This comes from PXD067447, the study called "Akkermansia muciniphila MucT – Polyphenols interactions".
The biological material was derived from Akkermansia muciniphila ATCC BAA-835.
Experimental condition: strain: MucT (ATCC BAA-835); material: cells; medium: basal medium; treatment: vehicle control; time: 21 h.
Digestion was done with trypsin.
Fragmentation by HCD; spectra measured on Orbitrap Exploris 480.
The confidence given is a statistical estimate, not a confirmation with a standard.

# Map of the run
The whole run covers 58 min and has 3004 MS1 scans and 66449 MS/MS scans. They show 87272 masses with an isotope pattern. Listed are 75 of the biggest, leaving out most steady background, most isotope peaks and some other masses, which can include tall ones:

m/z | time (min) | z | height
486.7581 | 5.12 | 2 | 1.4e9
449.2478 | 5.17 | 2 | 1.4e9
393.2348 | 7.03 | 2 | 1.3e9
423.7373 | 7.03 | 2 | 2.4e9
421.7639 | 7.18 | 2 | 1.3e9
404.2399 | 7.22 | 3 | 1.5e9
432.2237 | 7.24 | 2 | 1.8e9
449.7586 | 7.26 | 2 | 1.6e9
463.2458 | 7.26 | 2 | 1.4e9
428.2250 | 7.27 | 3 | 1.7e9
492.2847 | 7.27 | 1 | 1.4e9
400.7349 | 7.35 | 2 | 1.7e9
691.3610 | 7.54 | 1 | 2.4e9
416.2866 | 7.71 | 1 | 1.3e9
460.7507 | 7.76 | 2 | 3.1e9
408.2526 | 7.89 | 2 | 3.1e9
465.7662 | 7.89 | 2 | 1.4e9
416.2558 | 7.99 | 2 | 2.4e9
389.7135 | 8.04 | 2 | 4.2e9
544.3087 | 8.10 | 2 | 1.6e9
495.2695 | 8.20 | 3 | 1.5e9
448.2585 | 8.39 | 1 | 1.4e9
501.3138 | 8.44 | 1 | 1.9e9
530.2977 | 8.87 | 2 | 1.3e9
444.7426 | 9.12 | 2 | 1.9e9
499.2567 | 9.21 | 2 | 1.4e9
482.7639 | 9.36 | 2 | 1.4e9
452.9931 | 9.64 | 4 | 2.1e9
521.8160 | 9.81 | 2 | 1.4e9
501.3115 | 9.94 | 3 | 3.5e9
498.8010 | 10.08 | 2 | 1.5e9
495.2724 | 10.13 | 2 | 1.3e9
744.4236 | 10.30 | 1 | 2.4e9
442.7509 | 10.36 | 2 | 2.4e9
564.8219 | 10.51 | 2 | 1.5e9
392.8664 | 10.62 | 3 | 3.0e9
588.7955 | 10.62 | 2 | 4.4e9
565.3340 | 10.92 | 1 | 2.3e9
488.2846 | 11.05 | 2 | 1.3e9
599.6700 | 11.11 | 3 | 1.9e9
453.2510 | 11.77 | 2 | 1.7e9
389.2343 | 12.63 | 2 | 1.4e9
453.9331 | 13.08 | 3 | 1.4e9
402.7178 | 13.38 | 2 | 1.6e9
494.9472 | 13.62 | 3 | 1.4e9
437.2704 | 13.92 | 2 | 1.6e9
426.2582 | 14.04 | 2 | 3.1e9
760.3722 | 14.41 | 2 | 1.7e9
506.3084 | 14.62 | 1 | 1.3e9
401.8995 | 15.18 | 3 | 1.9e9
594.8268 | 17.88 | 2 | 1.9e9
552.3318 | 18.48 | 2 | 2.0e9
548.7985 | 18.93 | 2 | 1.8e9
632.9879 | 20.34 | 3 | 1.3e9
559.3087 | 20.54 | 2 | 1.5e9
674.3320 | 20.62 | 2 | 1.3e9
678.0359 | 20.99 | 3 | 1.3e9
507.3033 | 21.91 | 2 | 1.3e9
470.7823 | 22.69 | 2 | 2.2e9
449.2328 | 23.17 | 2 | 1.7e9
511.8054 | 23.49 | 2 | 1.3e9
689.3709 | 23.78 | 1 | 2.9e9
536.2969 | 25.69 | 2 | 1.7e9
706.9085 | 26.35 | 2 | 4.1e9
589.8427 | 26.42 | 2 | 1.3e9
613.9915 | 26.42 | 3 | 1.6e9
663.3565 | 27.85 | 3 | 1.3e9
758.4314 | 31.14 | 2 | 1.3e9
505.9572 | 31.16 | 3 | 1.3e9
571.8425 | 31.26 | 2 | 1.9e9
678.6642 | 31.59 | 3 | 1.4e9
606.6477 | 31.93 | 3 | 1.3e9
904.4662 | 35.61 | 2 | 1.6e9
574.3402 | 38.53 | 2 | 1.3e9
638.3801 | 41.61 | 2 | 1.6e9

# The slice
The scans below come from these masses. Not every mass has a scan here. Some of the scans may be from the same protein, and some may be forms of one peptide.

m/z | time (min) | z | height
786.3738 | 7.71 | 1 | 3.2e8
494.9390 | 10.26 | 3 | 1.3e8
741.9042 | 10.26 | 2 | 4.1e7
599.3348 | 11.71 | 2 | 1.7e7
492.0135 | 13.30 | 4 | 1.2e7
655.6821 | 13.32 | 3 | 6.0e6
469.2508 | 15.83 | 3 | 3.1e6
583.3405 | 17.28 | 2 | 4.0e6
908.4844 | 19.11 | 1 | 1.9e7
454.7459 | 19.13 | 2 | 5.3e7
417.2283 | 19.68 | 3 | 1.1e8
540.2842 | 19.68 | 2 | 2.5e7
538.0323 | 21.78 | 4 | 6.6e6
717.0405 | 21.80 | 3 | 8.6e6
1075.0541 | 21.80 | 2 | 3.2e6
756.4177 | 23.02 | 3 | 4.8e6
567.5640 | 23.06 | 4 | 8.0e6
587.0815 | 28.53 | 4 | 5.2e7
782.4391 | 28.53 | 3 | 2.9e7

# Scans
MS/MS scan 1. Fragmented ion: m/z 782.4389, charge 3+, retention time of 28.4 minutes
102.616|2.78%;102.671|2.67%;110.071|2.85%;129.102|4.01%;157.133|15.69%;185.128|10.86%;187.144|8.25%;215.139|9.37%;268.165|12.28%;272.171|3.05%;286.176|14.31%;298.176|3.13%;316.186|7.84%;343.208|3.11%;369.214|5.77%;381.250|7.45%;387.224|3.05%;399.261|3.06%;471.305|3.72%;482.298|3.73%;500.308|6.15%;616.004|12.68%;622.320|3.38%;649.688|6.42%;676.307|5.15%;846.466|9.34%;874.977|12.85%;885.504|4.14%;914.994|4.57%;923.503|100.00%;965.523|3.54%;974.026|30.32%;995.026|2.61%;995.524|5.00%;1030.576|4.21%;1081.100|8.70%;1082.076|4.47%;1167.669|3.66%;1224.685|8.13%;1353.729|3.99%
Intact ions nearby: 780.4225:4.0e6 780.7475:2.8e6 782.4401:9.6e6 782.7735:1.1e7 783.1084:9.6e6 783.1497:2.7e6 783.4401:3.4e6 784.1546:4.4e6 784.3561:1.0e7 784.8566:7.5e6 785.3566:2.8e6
Call: AITITPGPIQEGPWGKVEKAPR
Match confidence: 99%
Protein: NADH-quinone oxidoreductase subunit I (nuoI, B2ULY5)
Explained peaks: 923.50 y17^2, 974.03 y18^2, 157.13 a2, 286.18 b3, 874.98 y16^2, 268.17 b3-18, 185.13 b2, 215.14 internal IT, 846.47 y15^2, 1081.10 y20^2, 187.14 internal IT-28, 1224.69 y11, 316.19 internal TIT, 381.25 b4-18, 500.31 b5, 369.21 internal ITPG, 914.99 y17-17^2, 1030.58 y19^2, 1353.73 y12, 482.30 b5-18, 471.31 y4, 1167.67 y10, 965.52 y18-17^2, 622.32 internal PGPIQE, 298.18 internal TIT-18, 343.21 y3, 399.26 b4, 272.17 y2

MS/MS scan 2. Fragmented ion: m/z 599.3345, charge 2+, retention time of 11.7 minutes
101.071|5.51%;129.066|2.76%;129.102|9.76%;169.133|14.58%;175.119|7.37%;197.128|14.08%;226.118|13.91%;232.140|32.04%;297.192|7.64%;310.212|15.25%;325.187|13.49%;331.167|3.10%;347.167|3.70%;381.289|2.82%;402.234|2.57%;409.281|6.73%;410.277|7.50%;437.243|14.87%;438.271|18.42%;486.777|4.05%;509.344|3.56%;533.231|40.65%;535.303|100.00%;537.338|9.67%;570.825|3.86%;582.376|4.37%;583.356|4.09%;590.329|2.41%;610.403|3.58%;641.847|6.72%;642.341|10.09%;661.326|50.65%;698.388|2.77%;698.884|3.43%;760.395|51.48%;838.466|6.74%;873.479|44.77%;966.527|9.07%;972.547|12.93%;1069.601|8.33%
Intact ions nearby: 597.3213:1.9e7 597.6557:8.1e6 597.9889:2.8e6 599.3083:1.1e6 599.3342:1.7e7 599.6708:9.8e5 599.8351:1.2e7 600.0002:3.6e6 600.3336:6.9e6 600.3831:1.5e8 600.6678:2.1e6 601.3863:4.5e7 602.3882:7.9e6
Call: GAPVLVKGEDGR
Match confidence: 99%
Protein: NADH-quinone oxidoreductase subunit I (nuoI, B2ULY5)
Explained peaks: 535.30 y10^2, 760.40 y7, 661.33 y6, 873.48 y8, 533.23 y5, 232.14 y2, 438.27 b5, 310.21 internal PVL, 437.24 y8^2, 169.13 internal PV-28, 197.13 internal PV, 226.12 b3, 325.19 b4, 972.55 y9, 537.34 b6, 966.53 b10, 1069.60 y10, 297.19 a4, 410.28 a5, 175.12 y1, 409.28 internal PVLV, 101.07 a2, 486.78 y9^2, 570.83 y11^2, 347.17 y3, 509.34 a6, 331.17 y6^2, 129.07 b2, 590.33 precursor-18^2

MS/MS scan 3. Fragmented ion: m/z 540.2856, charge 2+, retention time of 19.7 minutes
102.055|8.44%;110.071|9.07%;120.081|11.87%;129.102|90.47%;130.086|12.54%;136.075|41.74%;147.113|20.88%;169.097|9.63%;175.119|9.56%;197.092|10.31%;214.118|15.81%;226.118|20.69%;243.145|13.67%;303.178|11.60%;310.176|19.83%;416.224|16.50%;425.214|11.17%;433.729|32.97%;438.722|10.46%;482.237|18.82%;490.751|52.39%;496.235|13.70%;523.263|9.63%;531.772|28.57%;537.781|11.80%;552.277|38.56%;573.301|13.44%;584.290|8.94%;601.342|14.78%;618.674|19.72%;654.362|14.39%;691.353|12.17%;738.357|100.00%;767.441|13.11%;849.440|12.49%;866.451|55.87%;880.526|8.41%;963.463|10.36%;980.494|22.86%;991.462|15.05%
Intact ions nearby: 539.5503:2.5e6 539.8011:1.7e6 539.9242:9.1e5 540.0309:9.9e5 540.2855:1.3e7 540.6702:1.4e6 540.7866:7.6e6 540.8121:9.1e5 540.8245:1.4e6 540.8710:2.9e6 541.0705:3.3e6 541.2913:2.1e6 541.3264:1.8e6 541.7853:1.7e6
Call: VNKWNQYK
Match confidence: 99%
Protein: NADH-quinone oxidoreductase subunit I (nuoI, B2ULY5)
Explained peaks: 738.36 y5, 129.10 y1-18, 866.45 y6, 490.75 y7^2, 136.08 imm Y, 552.28 y4, 433.73 y6^2, 531.77 precursor-17^2, 980.49 y7, 147.11 y1, 310.18 y2, 482.24 y7-17^2, 214.12 b2, 243.15 internal NK, 130.09 y1-17, 425.21 y6-17^2, 963.46 y7-17, 197.09 b2-17

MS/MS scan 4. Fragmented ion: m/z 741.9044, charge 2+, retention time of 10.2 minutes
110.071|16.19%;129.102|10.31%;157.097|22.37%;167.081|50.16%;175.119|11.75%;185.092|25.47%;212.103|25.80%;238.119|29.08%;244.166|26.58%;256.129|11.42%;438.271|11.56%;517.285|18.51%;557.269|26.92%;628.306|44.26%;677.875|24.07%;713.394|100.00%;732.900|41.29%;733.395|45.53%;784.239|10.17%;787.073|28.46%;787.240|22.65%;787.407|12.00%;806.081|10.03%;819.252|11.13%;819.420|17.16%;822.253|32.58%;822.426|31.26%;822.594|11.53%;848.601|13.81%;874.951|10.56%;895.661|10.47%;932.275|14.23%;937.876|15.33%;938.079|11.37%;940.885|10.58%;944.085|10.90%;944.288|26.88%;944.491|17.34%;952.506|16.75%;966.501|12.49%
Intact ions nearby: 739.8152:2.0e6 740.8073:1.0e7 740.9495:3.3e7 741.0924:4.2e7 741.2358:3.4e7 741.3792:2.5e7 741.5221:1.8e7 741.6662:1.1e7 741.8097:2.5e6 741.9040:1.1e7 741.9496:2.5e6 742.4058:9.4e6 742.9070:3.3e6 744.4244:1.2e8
Relative to scan 2, the neutral mass is about 285.14 Da heavier. Recurring here: that scan's b5 and y1. Moved by the same mass, divided by the ion's charge: scan 2's y2 to 517.29 (y4 here), y10^2 to 677.88 (y12^2 here), y11^2 to 713.39 (y13^2 here).
Call: GAPVLVKGEDGRER
Match confidence: 90%
Protein: NADH-quinone oxidoreductase subunit I (nuoI, B2ULY5)
Explained peaks: 713.39 y13^2, 733.40 precursor-17^2, 732.90 precursor-18^2, 677.88 y12^2, 517.29 y4, 175.12 y1, 438.27 b5

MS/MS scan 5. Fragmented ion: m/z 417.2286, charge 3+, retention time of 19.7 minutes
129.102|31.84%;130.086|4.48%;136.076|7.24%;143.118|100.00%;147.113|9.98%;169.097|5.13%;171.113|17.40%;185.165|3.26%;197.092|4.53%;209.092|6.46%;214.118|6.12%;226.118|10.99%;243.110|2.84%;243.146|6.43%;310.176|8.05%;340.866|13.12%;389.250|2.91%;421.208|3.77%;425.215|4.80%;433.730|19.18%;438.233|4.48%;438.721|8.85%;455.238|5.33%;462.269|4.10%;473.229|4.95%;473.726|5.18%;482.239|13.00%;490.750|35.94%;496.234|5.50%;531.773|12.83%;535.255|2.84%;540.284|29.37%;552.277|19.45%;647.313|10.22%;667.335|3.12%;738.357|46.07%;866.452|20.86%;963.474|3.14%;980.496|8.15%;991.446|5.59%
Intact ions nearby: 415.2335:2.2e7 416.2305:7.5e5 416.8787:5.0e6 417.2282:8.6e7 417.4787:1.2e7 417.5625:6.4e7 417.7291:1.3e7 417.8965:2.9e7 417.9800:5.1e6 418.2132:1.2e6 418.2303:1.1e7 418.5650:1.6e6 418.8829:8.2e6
Relative to scan 3, the neutral mass is about 170.11 Da heavier. The two peak together, so the shorter may have broken off the longer in the ion source. The peaks in common include that scan's y1, y2, y4, y5, y6, y6^2, y7 and y7^2.
Call: GLVNKWNQYK
Match confidence: 99%
Protein: NADH-quinone oxidoreductase subunit I (nuoI, B2ULY5)
Explained peaks: 143.12 a2, 738.36 y5, 490.75 y7^2, 129.10 y1-18, 540.28 y8^2, 866.45 y6, 552.28 y4, 433.73 y6^2, 171.11 b2, 482.24 y7-17^2, 531.77 y8-17^2, 147.11 y1, 980.50 y7, 310.18 y2, 136.08 imm Y, 243.15 internal NK, 214.12 internal VN, 425.22 y6-17^2, 130.09 y1-17, 438.23 y3, 421.21 y3-17, 963.47 y7-17, 243.11 internal NQ, 535.26 y4-17

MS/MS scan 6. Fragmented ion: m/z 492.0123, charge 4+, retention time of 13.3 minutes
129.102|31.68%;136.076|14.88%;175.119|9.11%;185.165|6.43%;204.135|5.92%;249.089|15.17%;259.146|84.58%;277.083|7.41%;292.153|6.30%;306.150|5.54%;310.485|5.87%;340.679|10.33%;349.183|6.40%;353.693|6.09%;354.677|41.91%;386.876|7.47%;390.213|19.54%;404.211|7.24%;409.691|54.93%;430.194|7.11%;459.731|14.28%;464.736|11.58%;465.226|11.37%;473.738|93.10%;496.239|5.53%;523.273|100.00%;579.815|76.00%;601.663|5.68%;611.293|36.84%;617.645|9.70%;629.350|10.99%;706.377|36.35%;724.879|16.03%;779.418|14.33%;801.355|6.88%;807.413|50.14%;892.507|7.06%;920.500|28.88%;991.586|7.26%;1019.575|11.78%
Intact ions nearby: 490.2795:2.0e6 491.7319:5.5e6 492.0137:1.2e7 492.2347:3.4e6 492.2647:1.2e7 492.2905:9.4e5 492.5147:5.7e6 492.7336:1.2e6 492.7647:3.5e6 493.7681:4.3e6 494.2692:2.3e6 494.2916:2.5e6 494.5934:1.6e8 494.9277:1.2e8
Call: YYRGAPVLVKGEDGRER
Match confidence: 99%
Protein: NADH-quinone oxidoreductase subunit I (nuoI, B2ULY5)
Explained peaks: 523.27 y9^2, 473.74 y8^2, 259.15 y4^2, 579.82 y10^2, 409.69 y7^2, 807.41 b7, 354.68 b6^2, 611.29 b5, 920.50 b8, 724.88 b13^2, 136.08 imm Y, 779.42 a7, 1019.58 b9, 464.74 y8-18^2, 465.23 b3-18, 629.35 y11^2, 175.12 y1, 386.88 y10^3, 404.21 b7^2, 430.19 internal KGED, 892.51 a8, 801.36 y7-17, 349.18 y9^3, 306.15 b5^2

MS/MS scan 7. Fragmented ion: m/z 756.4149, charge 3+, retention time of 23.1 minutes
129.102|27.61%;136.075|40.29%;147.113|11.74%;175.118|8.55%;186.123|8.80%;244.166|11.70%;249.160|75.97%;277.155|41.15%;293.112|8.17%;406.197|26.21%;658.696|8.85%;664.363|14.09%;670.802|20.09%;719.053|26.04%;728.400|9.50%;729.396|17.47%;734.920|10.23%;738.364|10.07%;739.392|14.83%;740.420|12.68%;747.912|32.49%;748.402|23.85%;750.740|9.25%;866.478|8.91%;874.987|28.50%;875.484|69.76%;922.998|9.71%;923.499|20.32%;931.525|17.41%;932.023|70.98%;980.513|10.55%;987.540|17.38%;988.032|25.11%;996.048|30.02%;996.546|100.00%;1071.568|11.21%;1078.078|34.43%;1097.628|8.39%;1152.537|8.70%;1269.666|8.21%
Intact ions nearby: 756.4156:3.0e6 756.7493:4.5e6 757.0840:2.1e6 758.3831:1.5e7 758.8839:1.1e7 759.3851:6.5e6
Against scan 5, the neutral mass is about 1017.56 Da heavier. The peaks in common include that scan's y1, y5 and y7.
Call: LYELGGTRKGLVNKWNQYK
Match confidence: 90%
Protein: NADH-quinone oxidoreductase subunit I (nuoI, B2ULY5)
Explained peaks: 249.16 a2, 277.16 b2, 136.08 imm Y, 996.05 y17^2, 874.99 y15^2, 129.10 y1-18, 406.20 b3, 923.50 y16-17^2 iso1, 931.53 y16^2, 987.54 y17-17^2, 664.36 y17^3, 147.11 y1, 980.51 y7, 738.36 y5, 923.00 y16-17^2, 750.74 precursor-17^3, 866.48 y15-17^2

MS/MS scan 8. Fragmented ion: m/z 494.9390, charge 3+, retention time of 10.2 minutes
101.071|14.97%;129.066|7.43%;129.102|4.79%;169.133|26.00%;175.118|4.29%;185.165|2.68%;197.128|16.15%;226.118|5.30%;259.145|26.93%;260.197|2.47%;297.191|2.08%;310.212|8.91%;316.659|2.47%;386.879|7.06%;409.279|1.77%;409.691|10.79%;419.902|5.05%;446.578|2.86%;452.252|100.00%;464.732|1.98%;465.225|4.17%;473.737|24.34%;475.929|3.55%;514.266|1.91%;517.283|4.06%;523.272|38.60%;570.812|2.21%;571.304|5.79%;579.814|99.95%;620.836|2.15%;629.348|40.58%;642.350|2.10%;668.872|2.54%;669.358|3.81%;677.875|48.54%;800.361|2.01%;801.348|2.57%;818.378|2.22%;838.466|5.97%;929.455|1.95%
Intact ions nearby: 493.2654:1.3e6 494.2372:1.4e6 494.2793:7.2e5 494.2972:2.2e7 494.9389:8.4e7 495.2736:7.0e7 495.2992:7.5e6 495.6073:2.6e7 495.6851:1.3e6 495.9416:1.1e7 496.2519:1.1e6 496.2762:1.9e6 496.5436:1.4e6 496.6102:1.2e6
Same neutral mass as scan 4, at another charge and at about the same time. Shared peaks include scan 4's y1, y4 and y12^2.
Call: GAPVLVKGEDGRER
Match confidence: 99%
Protein: NADH-quinone oxidoreductase subunit I (nuoI, B2ULY5)
Explained peaks: 452.25 y12^3, 579.81 y10^2, 677.88 y12^2, 629.35 y11^2, 523.27 y9^2, 259.15 y4^2, 169.13 internal PV-28, 473.74 y8^2, 197.13 internal PV, 101.07 a2, 409.69 y7^2, 310.21 internal PVL, 129.07 b2, 571.30 y10-17^2, 226.12 b3, 419.90 y11^3, 175.12 y1, 465.23 y8-17^2, 517.28 y4, 669.36 y12-17^2, 475.93 y13^3, 801.35 y7-17, 668.87 y12-18^2, 316.66 y5^2, 818.38 y7, 570.81 y10-18^2, 620.84 y11-17^2, 800.36 y7-18, 464.73 y8-18^2, 514.27 y9-18^2, 409.28 internal PVLV

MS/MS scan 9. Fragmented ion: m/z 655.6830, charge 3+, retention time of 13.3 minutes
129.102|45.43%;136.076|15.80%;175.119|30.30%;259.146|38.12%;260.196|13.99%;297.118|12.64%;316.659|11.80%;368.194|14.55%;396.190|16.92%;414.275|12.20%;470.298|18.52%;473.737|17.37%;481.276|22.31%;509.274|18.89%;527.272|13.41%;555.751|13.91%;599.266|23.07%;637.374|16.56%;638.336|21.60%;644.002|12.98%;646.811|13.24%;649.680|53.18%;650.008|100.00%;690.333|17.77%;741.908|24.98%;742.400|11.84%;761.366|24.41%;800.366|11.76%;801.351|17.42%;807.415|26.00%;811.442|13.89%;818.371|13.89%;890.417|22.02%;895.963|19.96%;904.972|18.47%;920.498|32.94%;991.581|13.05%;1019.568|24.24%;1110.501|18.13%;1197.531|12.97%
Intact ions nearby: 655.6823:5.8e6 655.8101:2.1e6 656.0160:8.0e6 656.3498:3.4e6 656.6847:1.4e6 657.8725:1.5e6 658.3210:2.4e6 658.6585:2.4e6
The same neutral mass as scan 6, in a different charge state and at about the same time. Recurring here: that scan's b7, b8, b9, y1, y4^2 and y8^2.
Call: YYRGAPVLVKGEDGRER
Match confidence: 99%
Protein: NADH-quinone oxidoreductase subunit I (nuoI, B2ULY5)
Explained peaks: 650.01 precursor-17^3, 649.68 precursor-18^3, 259.15 y4^2, 920.50 b8, 175.12 y1, 807.42 b7, 741.91 y14^2, 1019.57 b9, 895.96 b16^2, 690.33 b6-18, 801.35 y7-17, 473.74 y8^2, 136.08 imm Y, 811.44 y15-17^2, 818.37 y7, 316.66 y5^2, 800.37 y7-18
Probable second peptide in the scan: LSGYEAYNHTR (2+), giving 527.27 y4, 761.37 y6, 890.42 y7, 1110.50 y9, 1197.53 y10

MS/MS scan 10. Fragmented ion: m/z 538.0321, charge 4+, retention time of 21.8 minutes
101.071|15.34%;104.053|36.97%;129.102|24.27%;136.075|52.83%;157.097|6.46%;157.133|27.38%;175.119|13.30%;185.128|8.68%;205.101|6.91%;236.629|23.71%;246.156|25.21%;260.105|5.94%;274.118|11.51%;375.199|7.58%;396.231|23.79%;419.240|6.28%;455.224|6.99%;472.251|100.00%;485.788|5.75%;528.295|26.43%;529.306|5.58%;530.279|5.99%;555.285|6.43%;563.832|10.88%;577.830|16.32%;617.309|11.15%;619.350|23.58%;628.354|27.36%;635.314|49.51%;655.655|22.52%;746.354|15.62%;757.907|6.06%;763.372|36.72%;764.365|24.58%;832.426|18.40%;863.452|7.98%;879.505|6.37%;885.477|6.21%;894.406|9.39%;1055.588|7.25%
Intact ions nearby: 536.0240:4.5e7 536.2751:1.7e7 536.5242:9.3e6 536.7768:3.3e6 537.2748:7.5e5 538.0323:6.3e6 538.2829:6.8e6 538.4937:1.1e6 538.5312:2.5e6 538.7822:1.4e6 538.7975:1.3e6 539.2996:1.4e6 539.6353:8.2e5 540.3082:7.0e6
Call: NKKELAGSGIGVTMQYPEAR
Match confidence: 98%
Protein: NADH-quinone oxidoreductase subunit I (nuoI, B2ULY5)
Explained peaks: 472.25 y4, 136.08 imm Y, 635.31 y5, 104.05 imm M, 763.37 y6, 157.13 internal LA-28, 628.35 b13^2, 528.30 b11^2, 246.16 y2, 129.10 internal GV-28, 236.63 y4^2, 619.35 b13-18^2, 577.83 b12^2, 101.07 imm Q, 175.12 y1, 617.31 y5-18, 894.41 y7, 185.13 internal LA, 375.20 y3, 1055.59 b11, 455.22 y4-17, 157.10 internal GV, 419.24 b13^3, 885.48 b9, 757.91 b15^2, 260.11 internal MQ

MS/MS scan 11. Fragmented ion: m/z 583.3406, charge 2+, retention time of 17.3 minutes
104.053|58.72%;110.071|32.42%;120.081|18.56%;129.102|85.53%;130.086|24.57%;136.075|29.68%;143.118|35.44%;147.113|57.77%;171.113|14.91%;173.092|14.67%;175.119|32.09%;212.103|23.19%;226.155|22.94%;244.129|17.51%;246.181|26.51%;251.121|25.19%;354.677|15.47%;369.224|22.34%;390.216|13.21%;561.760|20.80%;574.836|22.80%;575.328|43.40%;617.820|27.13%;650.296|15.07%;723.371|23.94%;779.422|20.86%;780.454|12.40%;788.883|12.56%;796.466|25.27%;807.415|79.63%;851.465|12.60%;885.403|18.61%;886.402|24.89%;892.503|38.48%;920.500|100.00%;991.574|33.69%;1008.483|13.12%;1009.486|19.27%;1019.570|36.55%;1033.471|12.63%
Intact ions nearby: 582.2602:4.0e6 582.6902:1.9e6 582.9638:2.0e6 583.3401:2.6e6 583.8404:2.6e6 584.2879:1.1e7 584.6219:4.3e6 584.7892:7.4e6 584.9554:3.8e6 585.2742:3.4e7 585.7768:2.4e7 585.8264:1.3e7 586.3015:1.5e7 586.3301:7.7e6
Compared with scan 6, the neutral mass is about 799.35 Da lighter. Shared peaks include scan 6's b6^2, b7, b8 and b9.
Call: YYRGAPVLVK
Match confidence: 90%
Protein: NADH-quinone oxidoreductase subunit I (nuoI, B2ULY5)
Explained peaks: 920.50 b8, 129.10 y1-18, 807.42 b7, 147.11 y1, 892.50 a8, 1019.57 b9, 991.57 a9, 136.08 imm Y, 246.18 y2, 130.09 y1-17, 779.42 a7, 354.68 b6^2

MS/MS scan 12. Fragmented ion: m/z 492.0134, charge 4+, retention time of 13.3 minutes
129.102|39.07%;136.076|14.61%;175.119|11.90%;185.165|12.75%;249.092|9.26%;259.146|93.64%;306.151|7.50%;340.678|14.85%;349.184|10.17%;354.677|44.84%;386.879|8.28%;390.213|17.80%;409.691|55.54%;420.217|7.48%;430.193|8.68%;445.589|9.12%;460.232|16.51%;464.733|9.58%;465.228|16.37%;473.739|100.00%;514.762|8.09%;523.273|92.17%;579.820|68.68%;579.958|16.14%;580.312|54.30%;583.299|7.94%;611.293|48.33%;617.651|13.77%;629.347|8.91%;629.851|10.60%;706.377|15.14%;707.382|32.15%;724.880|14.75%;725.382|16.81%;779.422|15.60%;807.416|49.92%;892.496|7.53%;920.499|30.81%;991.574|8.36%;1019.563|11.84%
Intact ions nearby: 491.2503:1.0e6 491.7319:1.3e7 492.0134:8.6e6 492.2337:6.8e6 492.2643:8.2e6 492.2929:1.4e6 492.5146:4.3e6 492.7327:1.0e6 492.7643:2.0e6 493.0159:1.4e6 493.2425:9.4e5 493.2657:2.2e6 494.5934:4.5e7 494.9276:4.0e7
Same neutral mass as scan 9, at another charge and at about the same time. The peaks in common include that scan's b7, b8, b9, y1, y4^2 and y8^2.
Call: YYRGAPVLVKGEDGRER
Match confidence: 99%
Protein: NADH-quinone oxidoreductase subunit I (nuoI, B2ULY5)
Explained peaks: 473.74 y8^2, 259.15 y4^2, 523.27 y9^2, 579.82 y10^2, 409.69 y7^2, 807.42 b7, 611.29 b5, 354.68 b6^2, 920.50 b8, 725.38 b13^2 iso1, 465.23 b3-18, 779.42 a7, 724.88 b13^2, 136.08 imm Y, 175.12 y1, 1019.56 b9, 629.85 y11^2 iso1, 349.18 y9^3, 464.73 y8-18^2, 629.35 y11^2, 430.19 internal KGED, 991.57 a9, 386.88 y10^3, 514.76 y9-17^2, 583.30 a5, 306.15 b5^2

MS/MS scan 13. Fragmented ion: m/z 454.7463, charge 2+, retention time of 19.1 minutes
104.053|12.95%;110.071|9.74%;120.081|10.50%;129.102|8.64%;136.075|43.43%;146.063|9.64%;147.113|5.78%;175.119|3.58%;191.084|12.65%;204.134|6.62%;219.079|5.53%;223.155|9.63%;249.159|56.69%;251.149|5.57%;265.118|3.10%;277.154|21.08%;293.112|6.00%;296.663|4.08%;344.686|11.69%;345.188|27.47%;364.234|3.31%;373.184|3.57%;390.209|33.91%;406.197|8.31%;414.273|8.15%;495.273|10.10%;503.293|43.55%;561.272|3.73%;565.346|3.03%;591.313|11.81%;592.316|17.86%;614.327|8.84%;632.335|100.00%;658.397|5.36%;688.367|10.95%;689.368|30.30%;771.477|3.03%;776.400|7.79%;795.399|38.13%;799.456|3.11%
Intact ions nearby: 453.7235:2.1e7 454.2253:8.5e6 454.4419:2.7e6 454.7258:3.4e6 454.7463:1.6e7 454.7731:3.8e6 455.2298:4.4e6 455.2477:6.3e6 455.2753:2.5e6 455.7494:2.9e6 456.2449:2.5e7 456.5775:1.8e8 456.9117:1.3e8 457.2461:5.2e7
Call: LYELGGTR
Match confidence: 99%
Protein: NADH-quinone oxidoreductase subunit I (nuoI, B2ULY5)
Explained peaks: 632.34 y6, 249.16 a2, 503.29 y5, 136.08 imm Y, 795.40 y7, 390.21 y4, 277.15 b2, 614.33 y6-18, 406.20 b3, 293.11 internal YE, 175.12 y1, 373.18 y4-17, 265.12 internal YE-28
Probable second peptide in the scan: HILMPIGK (2+), giving 147.11 y1, 204.13 y2, 251.15 b2, 364.23 b3, 414.27 y4, 495.27 b4, 658.40 y6, 771.48 y7

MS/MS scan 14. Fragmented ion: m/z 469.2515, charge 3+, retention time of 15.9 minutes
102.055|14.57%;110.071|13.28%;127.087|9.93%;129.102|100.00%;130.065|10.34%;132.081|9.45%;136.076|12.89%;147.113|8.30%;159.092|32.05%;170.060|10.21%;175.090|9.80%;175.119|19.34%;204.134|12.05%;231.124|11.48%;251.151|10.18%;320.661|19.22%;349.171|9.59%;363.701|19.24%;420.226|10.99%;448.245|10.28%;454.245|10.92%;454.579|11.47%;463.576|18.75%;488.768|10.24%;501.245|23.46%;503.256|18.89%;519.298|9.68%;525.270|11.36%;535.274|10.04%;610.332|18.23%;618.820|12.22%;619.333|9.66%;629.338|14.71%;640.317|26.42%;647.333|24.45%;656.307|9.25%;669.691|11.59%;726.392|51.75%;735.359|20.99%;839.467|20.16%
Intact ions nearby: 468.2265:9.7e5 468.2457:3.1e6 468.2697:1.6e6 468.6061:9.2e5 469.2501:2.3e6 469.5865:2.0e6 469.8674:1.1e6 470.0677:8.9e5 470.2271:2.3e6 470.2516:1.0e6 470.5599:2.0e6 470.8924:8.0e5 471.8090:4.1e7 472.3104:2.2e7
Call: WDKHLPKYYR
Match confidence: 99%
Protein: NADH-quinone oxidoreductase subunit I (nuoI, B2ULY5)
Explained peaks: 726.39 y5, 159.09 imm W, 501.25 y3, 839.47 y6, 175.12 y1, 363.70 y5^2, 463.58 precursor-17^3, 610.33 y9^2, 629.34 y4, 110.07 imm H, 136.08 imm Y, 488.77 y7^2

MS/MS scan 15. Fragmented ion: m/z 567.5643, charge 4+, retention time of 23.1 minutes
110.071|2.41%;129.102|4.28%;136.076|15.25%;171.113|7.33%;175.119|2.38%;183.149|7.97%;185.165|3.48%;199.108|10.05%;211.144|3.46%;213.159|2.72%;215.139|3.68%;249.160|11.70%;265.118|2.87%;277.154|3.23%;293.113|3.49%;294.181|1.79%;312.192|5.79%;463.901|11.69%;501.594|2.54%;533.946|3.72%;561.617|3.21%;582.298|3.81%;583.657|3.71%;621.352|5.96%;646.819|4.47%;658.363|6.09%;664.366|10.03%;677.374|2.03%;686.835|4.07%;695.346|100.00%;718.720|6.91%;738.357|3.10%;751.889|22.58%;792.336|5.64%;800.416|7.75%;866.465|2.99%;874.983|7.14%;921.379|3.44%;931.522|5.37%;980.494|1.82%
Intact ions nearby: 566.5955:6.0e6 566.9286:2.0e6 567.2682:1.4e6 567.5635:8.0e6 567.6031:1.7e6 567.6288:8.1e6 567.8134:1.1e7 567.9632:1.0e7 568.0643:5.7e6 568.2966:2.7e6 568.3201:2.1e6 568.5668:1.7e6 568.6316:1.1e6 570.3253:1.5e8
The same neutral mass as scan 7, in a different charge state and at about the same time. Shared peaks include scan 7's b2, y5, y7, y15^2, y16^2 and y17^3.
Call: LYELGGTRKGLVNKWNQYK
Match confidence: 90%
Protein: NADH-quinone oxidoreductase subunit I (nuoI, B2ULY5)
Explained peaks: 136.08 imm Y, 249.16 a2, 664.37 y17^3, 874.98 y15^2, 718.72 y18^3, 621.35 y16^3, 931.52 y16^2, 129.10 y1-18, 583.66 y15^3, 277.15 b2, 738.36 y5, 980.49 y7

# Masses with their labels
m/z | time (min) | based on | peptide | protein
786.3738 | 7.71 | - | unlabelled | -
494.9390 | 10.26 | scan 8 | GAPVLVKGEDGRER | nuoI
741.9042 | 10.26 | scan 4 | GAPVLVKGEDGRER | nuoI
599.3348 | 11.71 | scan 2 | GAPVLVKGEDGR | nuoI
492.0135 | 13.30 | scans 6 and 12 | YYRGAPVLVKGEDGRER | nuoI
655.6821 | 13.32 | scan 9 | YYRGAPVLVKGEDGRER | nuoI
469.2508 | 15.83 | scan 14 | WDKHLPKYYR | nuoI
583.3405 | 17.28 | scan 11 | YYRGAPVLVK | nuoI
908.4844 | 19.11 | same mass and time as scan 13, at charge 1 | LYELGGTR | nuoI
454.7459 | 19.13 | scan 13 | LYELGGTR | nuoI
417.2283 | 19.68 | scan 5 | GLVNKWNQYK | nuoI
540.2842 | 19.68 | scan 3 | VNKWNQYK | nuoI
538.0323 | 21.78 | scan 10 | NKKELAGSGIGVTMQYPEAR | nuoI
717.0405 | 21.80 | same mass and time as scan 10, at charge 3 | NKKELAGSGIGVTMQYPEAR | nuoI
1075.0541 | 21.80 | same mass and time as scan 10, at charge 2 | NKKELAGSGIGVTMQYPEAR | nuoI
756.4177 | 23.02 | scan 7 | LYELGGTRKGLVNKWNQYK | nuoI
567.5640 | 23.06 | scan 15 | LYELGGTRKGLVNKWNQYK | nuoI
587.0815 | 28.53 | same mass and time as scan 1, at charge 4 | AITITPGPIQEGPWGKVEKAPR | nuoI
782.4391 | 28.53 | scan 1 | AITITPGPIQEGPWGKVEKAPR | nuoI

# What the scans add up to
- Scans 1, 2, 3, 4, 5, 6, 7, 8, 9, 10, 11, 12, 13, 14 and 15: 11 peptides of NADH-quinone oxidoreductase subunit I (nuoI, B2ULY5). These scans cover residues 43-86, 101-122 and 169-187 of its 187 residues.